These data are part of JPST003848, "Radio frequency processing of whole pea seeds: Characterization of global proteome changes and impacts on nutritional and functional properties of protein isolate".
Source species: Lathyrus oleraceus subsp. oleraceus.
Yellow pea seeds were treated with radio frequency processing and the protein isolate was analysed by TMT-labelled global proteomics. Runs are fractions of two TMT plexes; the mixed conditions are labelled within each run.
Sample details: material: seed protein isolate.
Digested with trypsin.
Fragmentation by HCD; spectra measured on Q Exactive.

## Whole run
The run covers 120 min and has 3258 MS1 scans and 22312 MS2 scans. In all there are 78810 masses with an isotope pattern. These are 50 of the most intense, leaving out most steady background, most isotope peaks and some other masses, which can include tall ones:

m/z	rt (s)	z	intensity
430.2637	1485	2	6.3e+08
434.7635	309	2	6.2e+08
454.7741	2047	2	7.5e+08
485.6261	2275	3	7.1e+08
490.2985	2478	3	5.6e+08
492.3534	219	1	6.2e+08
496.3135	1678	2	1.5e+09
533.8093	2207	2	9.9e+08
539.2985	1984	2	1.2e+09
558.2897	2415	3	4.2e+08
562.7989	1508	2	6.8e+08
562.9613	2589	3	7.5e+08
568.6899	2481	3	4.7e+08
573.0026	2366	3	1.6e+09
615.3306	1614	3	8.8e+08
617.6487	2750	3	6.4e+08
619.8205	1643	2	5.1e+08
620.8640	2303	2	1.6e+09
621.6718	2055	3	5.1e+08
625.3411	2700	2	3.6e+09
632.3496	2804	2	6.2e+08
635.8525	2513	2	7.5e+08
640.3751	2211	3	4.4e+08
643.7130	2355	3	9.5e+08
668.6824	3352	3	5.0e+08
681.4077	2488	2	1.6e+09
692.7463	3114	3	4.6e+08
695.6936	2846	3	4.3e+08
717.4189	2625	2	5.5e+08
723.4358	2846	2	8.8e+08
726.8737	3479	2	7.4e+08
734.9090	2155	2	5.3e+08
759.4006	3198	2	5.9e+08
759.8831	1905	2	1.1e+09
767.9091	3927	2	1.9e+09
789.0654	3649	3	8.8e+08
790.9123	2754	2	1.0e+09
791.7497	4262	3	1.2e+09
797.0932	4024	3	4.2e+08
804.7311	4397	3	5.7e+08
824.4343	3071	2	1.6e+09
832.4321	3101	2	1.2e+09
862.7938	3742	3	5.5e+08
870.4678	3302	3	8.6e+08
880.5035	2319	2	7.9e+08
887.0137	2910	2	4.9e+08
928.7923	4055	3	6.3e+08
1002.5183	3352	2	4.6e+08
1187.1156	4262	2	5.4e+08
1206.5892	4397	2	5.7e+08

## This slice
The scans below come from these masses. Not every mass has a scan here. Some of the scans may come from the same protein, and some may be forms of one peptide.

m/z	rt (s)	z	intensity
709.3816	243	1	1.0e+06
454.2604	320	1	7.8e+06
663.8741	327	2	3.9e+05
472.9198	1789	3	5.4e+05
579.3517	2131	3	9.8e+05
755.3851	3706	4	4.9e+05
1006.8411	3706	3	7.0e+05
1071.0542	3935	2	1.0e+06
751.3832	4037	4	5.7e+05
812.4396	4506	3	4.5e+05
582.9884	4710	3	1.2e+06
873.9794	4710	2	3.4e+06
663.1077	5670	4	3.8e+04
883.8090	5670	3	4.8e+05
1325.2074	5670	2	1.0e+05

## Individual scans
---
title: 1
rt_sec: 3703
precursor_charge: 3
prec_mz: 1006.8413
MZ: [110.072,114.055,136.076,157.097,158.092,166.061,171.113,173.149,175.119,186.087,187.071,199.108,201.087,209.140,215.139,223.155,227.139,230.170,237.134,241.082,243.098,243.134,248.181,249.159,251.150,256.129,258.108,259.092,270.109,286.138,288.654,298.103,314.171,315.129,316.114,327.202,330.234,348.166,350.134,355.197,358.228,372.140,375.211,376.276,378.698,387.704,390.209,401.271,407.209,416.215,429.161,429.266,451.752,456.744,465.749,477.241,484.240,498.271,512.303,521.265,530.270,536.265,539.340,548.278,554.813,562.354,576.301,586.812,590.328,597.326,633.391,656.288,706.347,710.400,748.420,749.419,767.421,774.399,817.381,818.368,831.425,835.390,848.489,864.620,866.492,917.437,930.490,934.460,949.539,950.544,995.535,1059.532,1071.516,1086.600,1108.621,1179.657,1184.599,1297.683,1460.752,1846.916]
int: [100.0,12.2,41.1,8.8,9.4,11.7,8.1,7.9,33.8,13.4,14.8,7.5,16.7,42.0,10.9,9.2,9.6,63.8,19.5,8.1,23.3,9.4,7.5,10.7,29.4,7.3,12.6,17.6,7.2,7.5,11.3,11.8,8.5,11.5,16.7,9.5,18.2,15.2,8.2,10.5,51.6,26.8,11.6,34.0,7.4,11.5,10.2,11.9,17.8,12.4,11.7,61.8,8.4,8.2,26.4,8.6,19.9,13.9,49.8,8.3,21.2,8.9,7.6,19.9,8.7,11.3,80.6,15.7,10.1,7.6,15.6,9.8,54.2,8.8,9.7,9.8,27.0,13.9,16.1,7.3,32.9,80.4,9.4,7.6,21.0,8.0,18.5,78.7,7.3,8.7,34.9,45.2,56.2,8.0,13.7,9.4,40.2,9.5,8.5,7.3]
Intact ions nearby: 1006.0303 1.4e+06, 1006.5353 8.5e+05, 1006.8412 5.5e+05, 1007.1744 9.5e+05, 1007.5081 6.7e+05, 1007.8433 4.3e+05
Peak assignments: 110.072 is imm(H), 136.076 is imm(Y), 157.097 is int. GV, 158.092 is y1-NH3+, 171.113 is int. PT-CO, 175.119 is y1+, 187.071 is int. EG, 199.108 is int. PT, 201.087 is int. AE, 209.140 is int. HV-CO, 215.139 is int. EL-CO, 223.155 is int. LH-CO, 230.170 is intact tag, 237.134 is int. HV, 243.134 is int. EL, 251.150 is int. LH, 256.129 is int. PTG, 258.108 is int. AEG, 286.138 is int. GVE, 298.103 is int. EGE-H2O, 314.171 is int. ELA, 316.114 is int. EGE, 330.234 is a1+, 350.134 is int. GEY, 355.197 is int. PTGV, 358.228 is b1+, 390.209 is y3+, 401.271 is a2+, 429.266 is b2+, 477.241 is y4+, 484.240 is int. PTGVE, 512.303 is b3-CH4SO+, 530.270 is y5-H2O+, 536.265 is y10++, 548.278 is y5+, 576.301 is b3+, 597.326 is int. PTGVEL, 706.347 is y7+, 710.400 is b5-CH4SO+, 767.421 is b6-CH4SO+, 774.399 is b5+, 817.381 is y8-H2O+, 818.368 is y8-NH3+, 831.425 is b6+, 835.390 is y8+, 866.492 is b7-CH4SO+, 917.437 is y9-NH3+, 930.490 is b7+, 934.460 is y9+, 995.535 is b8-CH4SO+, 1059.532 is b8+, 1071.516 is y10+, 1108.621 is b9-CH4SO+, 1179.657 is b10-CH4SO+, 1184.599 is y11+, 1297.683 is y12+, 1460.752 is y13+
Best candidate: (tmt)-QAM(ox)PTGVELAEGEYILHVEGTASSQR [almost certain]
From: Uncharacterized protein (KIW84_032929, A0A9D4XYV0)

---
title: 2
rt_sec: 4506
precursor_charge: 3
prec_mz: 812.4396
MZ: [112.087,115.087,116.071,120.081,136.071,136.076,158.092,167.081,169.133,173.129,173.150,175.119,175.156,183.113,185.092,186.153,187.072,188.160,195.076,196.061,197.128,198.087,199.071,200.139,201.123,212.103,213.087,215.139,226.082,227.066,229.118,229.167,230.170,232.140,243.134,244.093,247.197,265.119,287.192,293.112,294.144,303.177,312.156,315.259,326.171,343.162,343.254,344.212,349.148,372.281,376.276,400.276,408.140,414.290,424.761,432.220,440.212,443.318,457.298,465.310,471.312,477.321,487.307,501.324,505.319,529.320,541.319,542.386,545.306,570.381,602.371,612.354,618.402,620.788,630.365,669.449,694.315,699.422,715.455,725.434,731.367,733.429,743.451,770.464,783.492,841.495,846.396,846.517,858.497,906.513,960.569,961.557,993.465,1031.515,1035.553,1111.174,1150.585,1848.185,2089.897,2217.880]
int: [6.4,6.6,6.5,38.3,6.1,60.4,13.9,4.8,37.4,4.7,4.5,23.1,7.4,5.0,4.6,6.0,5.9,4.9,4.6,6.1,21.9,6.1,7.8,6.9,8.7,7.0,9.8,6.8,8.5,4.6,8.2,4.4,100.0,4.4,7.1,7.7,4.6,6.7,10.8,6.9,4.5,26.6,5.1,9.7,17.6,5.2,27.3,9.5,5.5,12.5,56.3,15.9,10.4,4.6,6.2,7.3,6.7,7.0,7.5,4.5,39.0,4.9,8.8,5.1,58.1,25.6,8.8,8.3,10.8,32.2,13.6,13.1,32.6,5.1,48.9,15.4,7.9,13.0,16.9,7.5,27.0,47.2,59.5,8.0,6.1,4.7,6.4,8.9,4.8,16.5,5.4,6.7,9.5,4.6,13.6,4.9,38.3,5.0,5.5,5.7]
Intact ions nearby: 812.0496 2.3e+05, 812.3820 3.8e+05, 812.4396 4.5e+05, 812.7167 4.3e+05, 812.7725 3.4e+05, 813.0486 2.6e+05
Peak assignments: 136.076 is imm(Y), 230.170 is intact tag, 287.192 is b1+, 312.156 is int. DPV, 326.171 is int. PVE, 343.162 is int. VEN, 372.281 is a2+, 376.276 is y1+, 400.276 is b2+, 408.140 is int. YED, 440.212 is int. PVEN, 487.307 is y2-H2O+, 501.324 is a3+, 505.319 is y2+, 529.320 is b3+, 545.306 is y7++, 602.371 is a4+, 612.354 is b4-H2O+, 618.402 is y3+, 630.365 is b4+, 715.455 is a5+, 725.434 is b5-H2O+, 733.429 is y4+, 743.451 is b5+, 846.517 is y5+, 906.513 is b6+, 1035.553 is b7+, 1150.585 is b8+
Best candidate: (tmt)-GIETLYEDPVENIDIEK(tmt) [almost certain]
From: monodehydroascorbate reductase (NADH) (KIW84_070820, A0A9D4ZSE2)

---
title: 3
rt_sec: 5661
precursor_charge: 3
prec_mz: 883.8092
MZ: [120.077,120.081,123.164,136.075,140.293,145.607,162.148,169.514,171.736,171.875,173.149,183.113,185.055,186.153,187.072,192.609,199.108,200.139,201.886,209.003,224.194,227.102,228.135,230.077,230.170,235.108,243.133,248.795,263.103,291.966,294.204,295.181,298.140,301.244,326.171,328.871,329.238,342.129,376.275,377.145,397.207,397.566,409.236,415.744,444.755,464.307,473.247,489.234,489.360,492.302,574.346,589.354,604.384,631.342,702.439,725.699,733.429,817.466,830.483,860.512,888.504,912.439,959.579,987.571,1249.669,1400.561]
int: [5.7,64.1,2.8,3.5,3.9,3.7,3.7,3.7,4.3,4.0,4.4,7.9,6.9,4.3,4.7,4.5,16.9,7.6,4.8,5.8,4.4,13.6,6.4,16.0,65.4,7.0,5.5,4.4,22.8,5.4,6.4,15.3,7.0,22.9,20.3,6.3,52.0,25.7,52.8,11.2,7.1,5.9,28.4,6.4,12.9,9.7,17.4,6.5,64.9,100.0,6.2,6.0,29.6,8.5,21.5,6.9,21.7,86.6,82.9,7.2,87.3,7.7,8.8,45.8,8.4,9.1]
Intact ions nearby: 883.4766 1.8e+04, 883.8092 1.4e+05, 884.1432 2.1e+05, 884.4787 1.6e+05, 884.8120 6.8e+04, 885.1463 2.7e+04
Peak assignments: 120.081 is imm(F), 136.075 is imm(Y), 187.072 is int. DA, 199.108 is int. PE-CO, 200.139 is int. NL-CO, 227.102 is int. PE, 228.135 is int. NL, 230.077 is int. DN, 230.170 is intact tag, 235.108 is int. FD-CO, 243.133 is int. LE, 263.103 is int. FD, 301.244 is a1+, 326.171 is int. PLD, 329.238 is b1+, 342.129 is int. PED, 376.275 is y1+, 377.145 is int. FDN, 397.207 is int. PLDA, 415.744 is y5++, 464.307 is a2+, 489.234 is int. YPLD, 489.360 is y2+, 492.302 is b2+, 589.354 is b3+, 604.384 is y3+, 702.439 is b4+, 733.429 is y4+, 817.466 is b5+, 830.483 is y5+, 860.512 is a6+, 888.504 is b6+, 959.579 is a7+, 987.571 is b7+, 1249.669 is b9+
Best candidate: (tmt)-VYPLDAVFDNLEDVPEDIK(tmt) [almost certain]
From: Enoyl-[acyl-carrier-protein] reductase [NADH], chloroplastic (KIW84_074015, A0A9D4VSL7)

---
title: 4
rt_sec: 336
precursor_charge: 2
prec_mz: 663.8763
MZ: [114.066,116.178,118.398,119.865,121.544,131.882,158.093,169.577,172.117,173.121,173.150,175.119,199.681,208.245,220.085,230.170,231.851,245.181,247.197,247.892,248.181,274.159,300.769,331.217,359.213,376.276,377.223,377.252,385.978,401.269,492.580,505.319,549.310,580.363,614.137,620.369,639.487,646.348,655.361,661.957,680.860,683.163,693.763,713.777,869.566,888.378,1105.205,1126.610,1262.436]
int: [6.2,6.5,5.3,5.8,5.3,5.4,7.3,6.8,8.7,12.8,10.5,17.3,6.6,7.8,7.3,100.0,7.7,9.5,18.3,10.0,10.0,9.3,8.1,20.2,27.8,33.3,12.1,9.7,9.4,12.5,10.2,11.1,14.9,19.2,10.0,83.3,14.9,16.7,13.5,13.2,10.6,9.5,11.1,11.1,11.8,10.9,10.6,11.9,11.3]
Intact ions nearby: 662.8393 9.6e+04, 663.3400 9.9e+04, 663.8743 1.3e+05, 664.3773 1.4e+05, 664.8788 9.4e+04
Peak assignments: none
Best candidate: no reliable match

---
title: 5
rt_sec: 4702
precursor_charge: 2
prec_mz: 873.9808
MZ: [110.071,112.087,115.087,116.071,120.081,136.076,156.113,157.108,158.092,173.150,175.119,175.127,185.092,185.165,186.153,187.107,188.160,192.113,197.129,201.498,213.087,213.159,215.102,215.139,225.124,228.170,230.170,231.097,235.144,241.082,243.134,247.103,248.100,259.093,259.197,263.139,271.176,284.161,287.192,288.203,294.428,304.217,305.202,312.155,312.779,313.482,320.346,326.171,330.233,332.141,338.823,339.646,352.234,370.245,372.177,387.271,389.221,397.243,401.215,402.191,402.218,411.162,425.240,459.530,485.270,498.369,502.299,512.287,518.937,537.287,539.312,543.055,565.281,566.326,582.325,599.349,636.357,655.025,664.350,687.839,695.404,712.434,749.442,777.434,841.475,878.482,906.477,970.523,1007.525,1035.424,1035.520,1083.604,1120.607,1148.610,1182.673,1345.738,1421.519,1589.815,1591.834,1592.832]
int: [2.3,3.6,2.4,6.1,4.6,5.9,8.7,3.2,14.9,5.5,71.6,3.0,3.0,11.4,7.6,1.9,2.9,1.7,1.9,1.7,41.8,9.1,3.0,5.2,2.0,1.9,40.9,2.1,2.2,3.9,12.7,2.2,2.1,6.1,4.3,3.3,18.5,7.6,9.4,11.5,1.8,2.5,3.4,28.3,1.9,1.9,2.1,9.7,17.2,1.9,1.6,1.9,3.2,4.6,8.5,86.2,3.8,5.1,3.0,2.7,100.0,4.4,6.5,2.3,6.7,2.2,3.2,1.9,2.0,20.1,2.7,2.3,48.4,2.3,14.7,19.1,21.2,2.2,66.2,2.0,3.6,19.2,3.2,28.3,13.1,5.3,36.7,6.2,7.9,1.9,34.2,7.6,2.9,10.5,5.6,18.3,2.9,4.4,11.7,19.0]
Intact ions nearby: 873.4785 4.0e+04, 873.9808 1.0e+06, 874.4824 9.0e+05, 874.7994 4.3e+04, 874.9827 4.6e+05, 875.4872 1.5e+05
Peak assignments: 112.087 is imm(R-NH3), 136.076 is imm(Y), 157.108 is y1-H2O+, 158.092 is y1-NH3+, 175.119 is y1+, 185.092 is int. PD-CO, 185.165 is int. VL-CO, 187.107 is int. DV-CO, 213.087 is int. PD, 213.159 is int. VL, 215.102 is int. DV, 215.139 is int. LE-CO, 225.124 is int. LE-H2O, 230.170 is intact tag, 231.097 is int. EE-CO, 235.144 is int. YV-CO, 241.082 is int. EE-H2O, 243.134 is int. LE, 259.093 is int. EE, 259.197 is a1+, 263.139 is int. YV, 271.176 is y2-NH3+, 287.192 is b1+, 288.203 is y2+, 312.155 is int. PDV, 326.171 is int. LPD, 370.245 is y3-NH3+, 372.177 is int. LEE, 387.271 is y3+, 402.218 is b2+, 425.240 is int. LPDV, 485.270 is y4-NH3+, 502.299 is y4+, 537.287 is a3+, 565.281 is b3+, 582.325 is y5-NH3+, 599.349 is y5+, 636.357 is a4+, 664.350 is b4+, 695.404 is y6-NH3+, 712.434 is y6+, 749.442 is a5+, 777.434 is b5+, 841.475 is y7+, 878.482 is a6+, 906.477 is b6+, 970.523 is y8+, 1007.525 is a7+, 1035.520 is b7+, 1083.604 is y9+, 1120.607 is a8+, 1148.610 is b8+, 1182.673 is y10+, 1345.738 is y11+
Best candidate: (tmt)-GDYVLEELPDVLR [almost certain]
From: Uncharacterized protein (KIW84_032929, A0A9D4XYV0)

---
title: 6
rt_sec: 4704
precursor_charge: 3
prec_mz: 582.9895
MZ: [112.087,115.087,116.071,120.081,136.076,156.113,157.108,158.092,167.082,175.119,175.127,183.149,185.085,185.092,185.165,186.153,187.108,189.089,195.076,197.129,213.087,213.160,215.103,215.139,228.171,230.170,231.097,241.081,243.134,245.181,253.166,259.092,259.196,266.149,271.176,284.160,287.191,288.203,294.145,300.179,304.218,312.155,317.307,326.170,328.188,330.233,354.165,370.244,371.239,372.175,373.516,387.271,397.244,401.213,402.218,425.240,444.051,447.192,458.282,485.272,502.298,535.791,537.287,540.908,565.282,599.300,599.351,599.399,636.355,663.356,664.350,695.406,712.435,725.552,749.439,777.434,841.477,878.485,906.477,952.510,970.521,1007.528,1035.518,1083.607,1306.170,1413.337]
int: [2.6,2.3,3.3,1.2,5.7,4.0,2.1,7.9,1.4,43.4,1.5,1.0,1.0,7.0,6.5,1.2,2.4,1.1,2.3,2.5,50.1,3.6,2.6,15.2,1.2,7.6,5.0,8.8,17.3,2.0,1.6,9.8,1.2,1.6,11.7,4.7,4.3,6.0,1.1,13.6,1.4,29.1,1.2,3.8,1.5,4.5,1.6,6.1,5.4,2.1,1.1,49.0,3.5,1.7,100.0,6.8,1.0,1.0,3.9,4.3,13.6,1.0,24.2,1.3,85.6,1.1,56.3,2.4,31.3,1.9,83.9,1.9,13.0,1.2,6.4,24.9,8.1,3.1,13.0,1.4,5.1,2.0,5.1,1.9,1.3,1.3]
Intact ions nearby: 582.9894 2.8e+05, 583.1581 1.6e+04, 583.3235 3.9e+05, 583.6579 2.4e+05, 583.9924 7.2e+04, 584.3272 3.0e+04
Same neutral mass as scan 5, at another charge and at about the same time. The peaks in common include scan 5's y2+, y3+, y4+, y5+, y6+, y7+, y8+ and y9+.
Peak assignments: 112.087 is imm(R-NH3), 136.076 is imm(Y), 157.108 is y1-H2O+, 158.092 is y1-NH3+, 175.119 is y1+, 185.092 is int. PD-CO, 185.165 is int. VL-CO, 187.108 is int. DV-CO, 213.087 is int. PD, 213.160 is int. VL, 215.103 is int. DV, 215.139 is int. LE-CO, 230.170 is intact tag, 231.097 is int. EE-CO, 241.081 is int. EE-H2O, 243.134 is int. LE, 259.092 is int. EE, 259.196 is a1+, 271.176 is y2-NH3+, 287.191 is b1+, 288.203 is y2+, 300.179 is y5++, 312.155 is int. PDV, 326.170 is int. LPD, 328.188 is int. DVL, 354.165 is int. LEE-H2O, 370.244 is y3-NH3+, 372.175 is int. LEE, 387.271 is y3+, 402.218 is b2+, 425.240 is int. LPDV, 485.272 is y4-NH3+, 502.298 is y4+, 537.287 is a3+, 565.282 is b3+, 599.351 is y5+, 636.355 is a4+, 664.350 is b4+, 695.406 is y6-NH3+, 712.435 is y6+, 749.439 is a5+, 777.434 is b5+, 841.477 is y7+, 878.485 is a6+, 906.477 is b6+, 952.510 is y8-H2O+, 970.521 is y8+, 1007.528 is a7+, 1035.518 is b7+, 1083.607 is y9+
Best candidate: (tmt)-GDYVLEELPDVLR [almost certain]
From: Uncharacterized protein (KIW84_032929, A0A9D4XYV0)

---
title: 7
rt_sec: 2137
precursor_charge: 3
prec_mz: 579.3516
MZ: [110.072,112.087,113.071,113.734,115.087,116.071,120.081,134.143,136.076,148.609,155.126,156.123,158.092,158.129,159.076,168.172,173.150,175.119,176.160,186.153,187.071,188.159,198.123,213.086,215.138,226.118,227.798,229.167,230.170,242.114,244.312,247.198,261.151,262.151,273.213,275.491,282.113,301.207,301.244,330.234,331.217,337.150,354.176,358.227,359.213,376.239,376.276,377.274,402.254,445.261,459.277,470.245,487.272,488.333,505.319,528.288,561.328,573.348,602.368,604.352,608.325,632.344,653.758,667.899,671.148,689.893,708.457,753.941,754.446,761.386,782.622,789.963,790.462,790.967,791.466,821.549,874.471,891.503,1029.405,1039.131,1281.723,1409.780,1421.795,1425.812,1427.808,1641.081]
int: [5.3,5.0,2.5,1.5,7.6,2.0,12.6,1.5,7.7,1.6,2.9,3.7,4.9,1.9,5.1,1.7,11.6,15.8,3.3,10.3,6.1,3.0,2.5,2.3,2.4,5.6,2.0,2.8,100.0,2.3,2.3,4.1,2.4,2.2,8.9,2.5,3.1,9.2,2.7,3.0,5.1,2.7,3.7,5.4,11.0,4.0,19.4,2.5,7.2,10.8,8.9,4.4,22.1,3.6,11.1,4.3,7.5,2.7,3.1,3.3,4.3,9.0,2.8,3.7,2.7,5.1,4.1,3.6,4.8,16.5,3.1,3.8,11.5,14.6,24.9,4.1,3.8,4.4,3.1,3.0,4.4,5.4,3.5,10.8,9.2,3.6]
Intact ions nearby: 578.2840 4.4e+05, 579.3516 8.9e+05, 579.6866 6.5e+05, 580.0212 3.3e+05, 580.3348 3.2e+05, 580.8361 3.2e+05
Peak assignments: 230.170 is intact tag, 273.213 is a1+, 301.207 is b1+, 376.276 is y1+, 402.254 is b2+, 488.333 is y4++, 505.319 is y2+, 573.348 is p-H2O+++, 604.352 is a4+, 632.344 is b4+, 667.899 is y7++, 761.386 is b5+, 874.471 is b6+
Best candidate: (tmt)-ATTEELK(tmt)EK(tmt) [almost certain]
From: Uncharacterized protein (KIW84_032929, A0A9D4XYV0)

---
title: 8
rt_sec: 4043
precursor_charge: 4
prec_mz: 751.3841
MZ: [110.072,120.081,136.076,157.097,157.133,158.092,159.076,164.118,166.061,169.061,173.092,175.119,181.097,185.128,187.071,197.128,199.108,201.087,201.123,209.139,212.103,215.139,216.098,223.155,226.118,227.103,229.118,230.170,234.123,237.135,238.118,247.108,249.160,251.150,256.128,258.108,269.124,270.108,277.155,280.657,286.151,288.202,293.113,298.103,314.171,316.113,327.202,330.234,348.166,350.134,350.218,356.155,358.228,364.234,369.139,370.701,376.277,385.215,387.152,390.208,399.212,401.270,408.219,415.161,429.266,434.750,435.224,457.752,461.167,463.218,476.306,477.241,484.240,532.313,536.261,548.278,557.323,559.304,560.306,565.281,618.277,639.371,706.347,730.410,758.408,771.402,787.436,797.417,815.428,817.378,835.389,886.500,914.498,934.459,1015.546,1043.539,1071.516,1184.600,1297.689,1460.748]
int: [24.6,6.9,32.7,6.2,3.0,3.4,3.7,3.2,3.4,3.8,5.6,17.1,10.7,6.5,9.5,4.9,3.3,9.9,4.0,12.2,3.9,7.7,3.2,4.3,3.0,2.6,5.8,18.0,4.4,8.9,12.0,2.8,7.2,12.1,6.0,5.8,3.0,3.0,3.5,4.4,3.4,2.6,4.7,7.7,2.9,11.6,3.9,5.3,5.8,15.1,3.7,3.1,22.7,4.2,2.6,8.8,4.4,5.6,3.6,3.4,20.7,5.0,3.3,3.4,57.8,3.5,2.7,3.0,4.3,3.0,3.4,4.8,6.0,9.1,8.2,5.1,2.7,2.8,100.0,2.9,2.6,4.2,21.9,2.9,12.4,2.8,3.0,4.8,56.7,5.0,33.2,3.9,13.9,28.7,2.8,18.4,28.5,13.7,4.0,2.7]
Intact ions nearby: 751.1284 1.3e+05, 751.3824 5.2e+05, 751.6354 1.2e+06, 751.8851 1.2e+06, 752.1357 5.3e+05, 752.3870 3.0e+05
Compared with scan 1, this peptide measures about 15.99 Da lighter. The peaks in common include scan 1's y7+, y8+, y9+, y10+, y10++, y11+, y12+ and y13+. Shifted by that mass: that scan's b3+ to 560.306, b5+ to 758.408, b6+ to 815.428, b7+ to 914.498, b8+ to 1043.539.
Peak assignments: 110.072 is imm(H), 136.076 is imm(Y), 157.097 is int. GV, 157.133 is int. LA-CO, 158.092 is y1-NH3+, 159.076 is int. TG, 169.061 is int. EG-H2O, 173.092 is int. TA, 175.119 is y1+, 181.097 is int. PT-H2O, 185.128 is int. LA, 187.071 is int. EG, 199.108 is int. PT, 201.087 is int. AE, 201.123 is int. VE-CO, 209.139 is int. HV-CO, 216.098 is int. SQ, 223.155 is int. LH-CO, 229.118 is int. VE, 230.170 is intact tag, 237.135 is int. HV, 238.118 is int. PTG-H2O, 249.160 is int. YI-CO, 251.150 is int. LH, 256.128 is int. PTG, 258.108 is int. AEG, 277.155 is int. YI, 286.151 is y2-NH3+, 293.113 is int. EY, 298.103 is int. EGE-H2O, 314.171 is int. ELA, 316.113 is int. EGE, 330.234 is a1+, 350.134 is int. GEY, 350.218 is int. LHV, 358.228 is b1+, 364.234 is int. ILH, 387.152 is int. AEGE, 390.208 is y3+, 401.270 is a2+, 429.266 is b2+, 463.218 is int. GEYI, 477.241 is y4+, 484.240 is int. PTGVE, 532.313 is a3+, 536.261 is y10++, 548.278 is y5+, 560.306 is b3+, 706.347 is y7+, 730.410 is a5+, 758.408 is b5+, 787.436 is a6+, 797.417 is b6-H2O+, 815.428 is b6+, 817.378 is y8-H2O+, 835.389 is y8+, 886.500 is a7+, 914.498 is b7+, 934.459 is y9+, 1015.546 is a8+, 1043.539 is b8+, 1071.516 is y10+, 1184.600 is y11+, 1297.689 is y12+, 1460.748 is y13+
Best candidate: (tmt)-QAMPTGVELAEGEYILHVEGTASSQR [almost certain]
From: Uncharacterized protein (KIW84_032929, A0A9D4XYV0)

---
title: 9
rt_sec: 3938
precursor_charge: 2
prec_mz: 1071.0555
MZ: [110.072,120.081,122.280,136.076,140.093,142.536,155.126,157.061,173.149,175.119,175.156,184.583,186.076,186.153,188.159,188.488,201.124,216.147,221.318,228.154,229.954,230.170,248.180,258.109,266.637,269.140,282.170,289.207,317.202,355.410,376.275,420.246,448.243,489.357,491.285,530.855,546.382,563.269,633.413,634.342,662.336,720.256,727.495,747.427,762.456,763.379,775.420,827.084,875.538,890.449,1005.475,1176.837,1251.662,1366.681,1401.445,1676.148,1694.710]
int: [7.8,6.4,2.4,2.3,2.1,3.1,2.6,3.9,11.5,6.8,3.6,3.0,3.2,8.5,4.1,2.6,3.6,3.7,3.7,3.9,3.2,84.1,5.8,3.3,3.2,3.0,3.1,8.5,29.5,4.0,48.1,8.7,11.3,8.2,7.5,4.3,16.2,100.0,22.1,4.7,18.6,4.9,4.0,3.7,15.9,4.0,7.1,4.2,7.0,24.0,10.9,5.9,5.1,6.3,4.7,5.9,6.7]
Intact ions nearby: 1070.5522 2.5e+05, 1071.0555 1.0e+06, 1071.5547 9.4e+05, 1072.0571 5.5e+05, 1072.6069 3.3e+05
Peak assignments: 201.124 is int. SL, 230.170 is intact tag, 289.207 is a1+, 317.202 is b1+, 376.275 is y1+, 420.246 is a2+, 448.243 is b2+, 489.357 is y2+, 546.382 is y3+, 563.269 is b3+, 633.413 is y4+, 634.342 is a4+, 662.336 is b4+, 747.427 is a5+, 762.456 is y5+, 775.420 is b5+, 875.538 is y6+, 890.449 is b6+, 1005.475 is b7+, 1251.662 is y10+, 1366.681 is y11+
Best candidate: (tmt)-SMDVLDDSSSLESGIK(tmt) [almost certain]
From: Uncharacterized protein (KIW84_032929, A0A9D4XYV0)

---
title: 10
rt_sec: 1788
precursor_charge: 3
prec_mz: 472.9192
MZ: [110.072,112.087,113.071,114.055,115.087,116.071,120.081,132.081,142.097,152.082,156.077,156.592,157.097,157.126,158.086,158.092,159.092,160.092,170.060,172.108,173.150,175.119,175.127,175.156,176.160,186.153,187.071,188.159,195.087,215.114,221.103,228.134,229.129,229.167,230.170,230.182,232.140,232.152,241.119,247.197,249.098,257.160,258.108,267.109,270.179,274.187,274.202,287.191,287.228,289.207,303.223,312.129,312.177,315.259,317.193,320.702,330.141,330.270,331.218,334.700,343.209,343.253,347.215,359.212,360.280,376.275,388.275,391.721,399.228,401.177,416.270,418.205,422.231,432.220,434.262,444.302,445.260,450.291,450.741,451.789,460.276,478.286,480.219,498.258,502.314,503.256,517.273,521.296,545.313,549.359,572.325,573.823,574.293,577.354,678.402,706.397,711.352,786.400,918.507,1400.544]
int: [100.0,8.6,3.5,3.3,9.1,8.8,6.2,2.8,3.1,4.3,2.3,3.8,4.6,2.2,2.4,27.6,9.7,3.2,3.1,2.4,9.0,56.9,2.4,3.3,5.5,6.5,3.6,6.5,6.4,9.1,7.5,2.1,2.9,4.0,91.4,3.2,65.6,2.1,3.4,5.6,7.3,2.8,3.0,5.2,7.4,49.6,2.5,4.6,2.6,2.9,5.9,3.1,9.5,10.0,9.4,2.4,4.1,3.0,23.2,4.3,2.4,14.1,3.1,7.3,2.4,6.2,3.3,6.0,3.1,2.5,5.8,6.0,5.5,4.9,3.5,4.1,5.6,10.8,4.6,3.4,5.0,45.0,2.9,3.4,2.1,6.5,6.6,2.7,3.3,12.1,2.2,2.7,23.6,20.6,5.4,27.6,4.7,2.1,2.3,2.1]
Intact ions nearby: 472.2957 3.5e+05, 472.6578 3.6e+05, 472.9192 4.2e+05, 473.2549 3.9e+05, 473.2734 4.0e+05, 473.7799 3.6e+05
Peak assignments: 110.072 is imm(H), 112.087 is imm(R-NH3), 120.081 is imm(F), 157.097 is int. GV, 158.092 is y1-NH3+, 175.119 is y1+, 187.071 is int. AD, 195.087 is int. HG, 215.114 is y2-NH3+, 228.134 is int. GVA, 230.170 is intact tag, 232.140 is y2+, 249.098 is int. EH-H2O, 267.109 is int. EH, 303.223 is a1+, 330.141 is y3-NH3+, 331.218 is b1+, 401.177 is y4-NH3+, 418.205 is y4+, 422.231 is b5++, 450.291 is a2+, 450.741 is b6++, 460.276 is b2-H2O+, 478.286 is b2+, 517.273 is y5+, 549.359 is a3+, 574.293 is y6+, 577.354 is b3+, 678.402 is a4+, 706.397 is b4+, 711.352 is y7+
Best candidate: (tmt)-TFVEHGVADGR [almost certain]
From: monodehydroascorbate reductase (NADH) (KIW84_070820, A0A9D4ZSE2)

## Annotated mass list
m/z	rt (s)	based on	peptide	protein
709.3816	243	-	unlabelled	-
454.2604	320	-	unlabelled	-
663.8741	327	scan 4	unlabelled	-
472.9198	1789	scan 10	(tmt)-TFVEHGVADGR	monodehydroascorbate reductase (NADH) (A0A9D4ZSE2)
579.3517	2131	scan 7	(tmt)-ATTEELK(tmt)EK(tmt)	Uncharacterized protein (A0A9D4XYV0)
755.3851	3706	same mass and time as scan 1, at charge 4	(tmt)-QAM(ox)PTGVELAEGEYILHVEGTASSQR	Uncharacterized protein (A0A9D4XYV0)
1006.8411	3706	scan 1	(tmt)-QAM(ox)PTGVELAEGEYILHVEGTASSQR	Uncharacterized protein (A0A9D4XYV0)
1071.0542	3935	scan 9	(tmt)-SMDVLDDSSSLESGIK(tmt)	Uncharacterized protein (A0A9D4XYV0)
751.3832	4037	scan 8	(tmt)-QAMPTGVELAEGEYILHVEGTASSQR	Uncharacterized protein (A0A9D4XYV0)
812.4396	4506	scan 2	(tmt)-GIETLYEDPVENIDIEK(tmt)	monodehydroascorbate reductase (NADH) (A0A9D4ZSE2)
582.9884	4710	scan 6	(tmt)-GDYVLEELPDVLR	Uncharacterized protein (A0A9D4XYV0)
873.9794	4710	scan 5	(tmt)-GDYVLEELPDVLR	Uncharacterized protein (A0A9D4XYV0)
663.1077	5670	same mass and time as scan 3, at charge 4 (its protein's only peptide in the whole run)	(tmt)-VYPLDAVFDNLEDVPEDIK(tmt)	Enoyl-[acyl-carrier-protein] reductase [NADH], chloroplastic (A0A9D4VSL7) (rests on one peptide)
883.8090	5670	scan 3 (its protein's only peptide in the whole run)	(tmt)-VYPLDAVFDNLEDVPEDIK(tmt)	Enoyl-[acyl-carrier-protein] reductase [NADH], chloroplastic (A0A9D4VSL7) (rests on one peptide)
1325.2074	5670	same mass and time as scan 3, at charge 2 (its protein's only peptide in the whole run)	(tmt)-VYPLDAVFDNLEDVPEDIK(tmt)	Enoyl-[acyl-carrier-protein] reductase [NADH], chloroplastic (A0A9D4VSL7) (rests on one peptide)

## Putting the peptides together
- Scans 1, 5, 6, 7, 8 and 9: 4 peptides of Uncharacterized protein (KIW84_032929, A0A9D4XYV0). These scans cover residues 196-221, 380-392, 430-445 and 458-466 of its 713 residues.
- Scans 2 and 10: 2 peptides of monodehydroascorbate reductase (NADH) (KIW84_070820, A0A9D4ZSE2). These scans cover residues 72-82 and 137-153 of its 491 residues.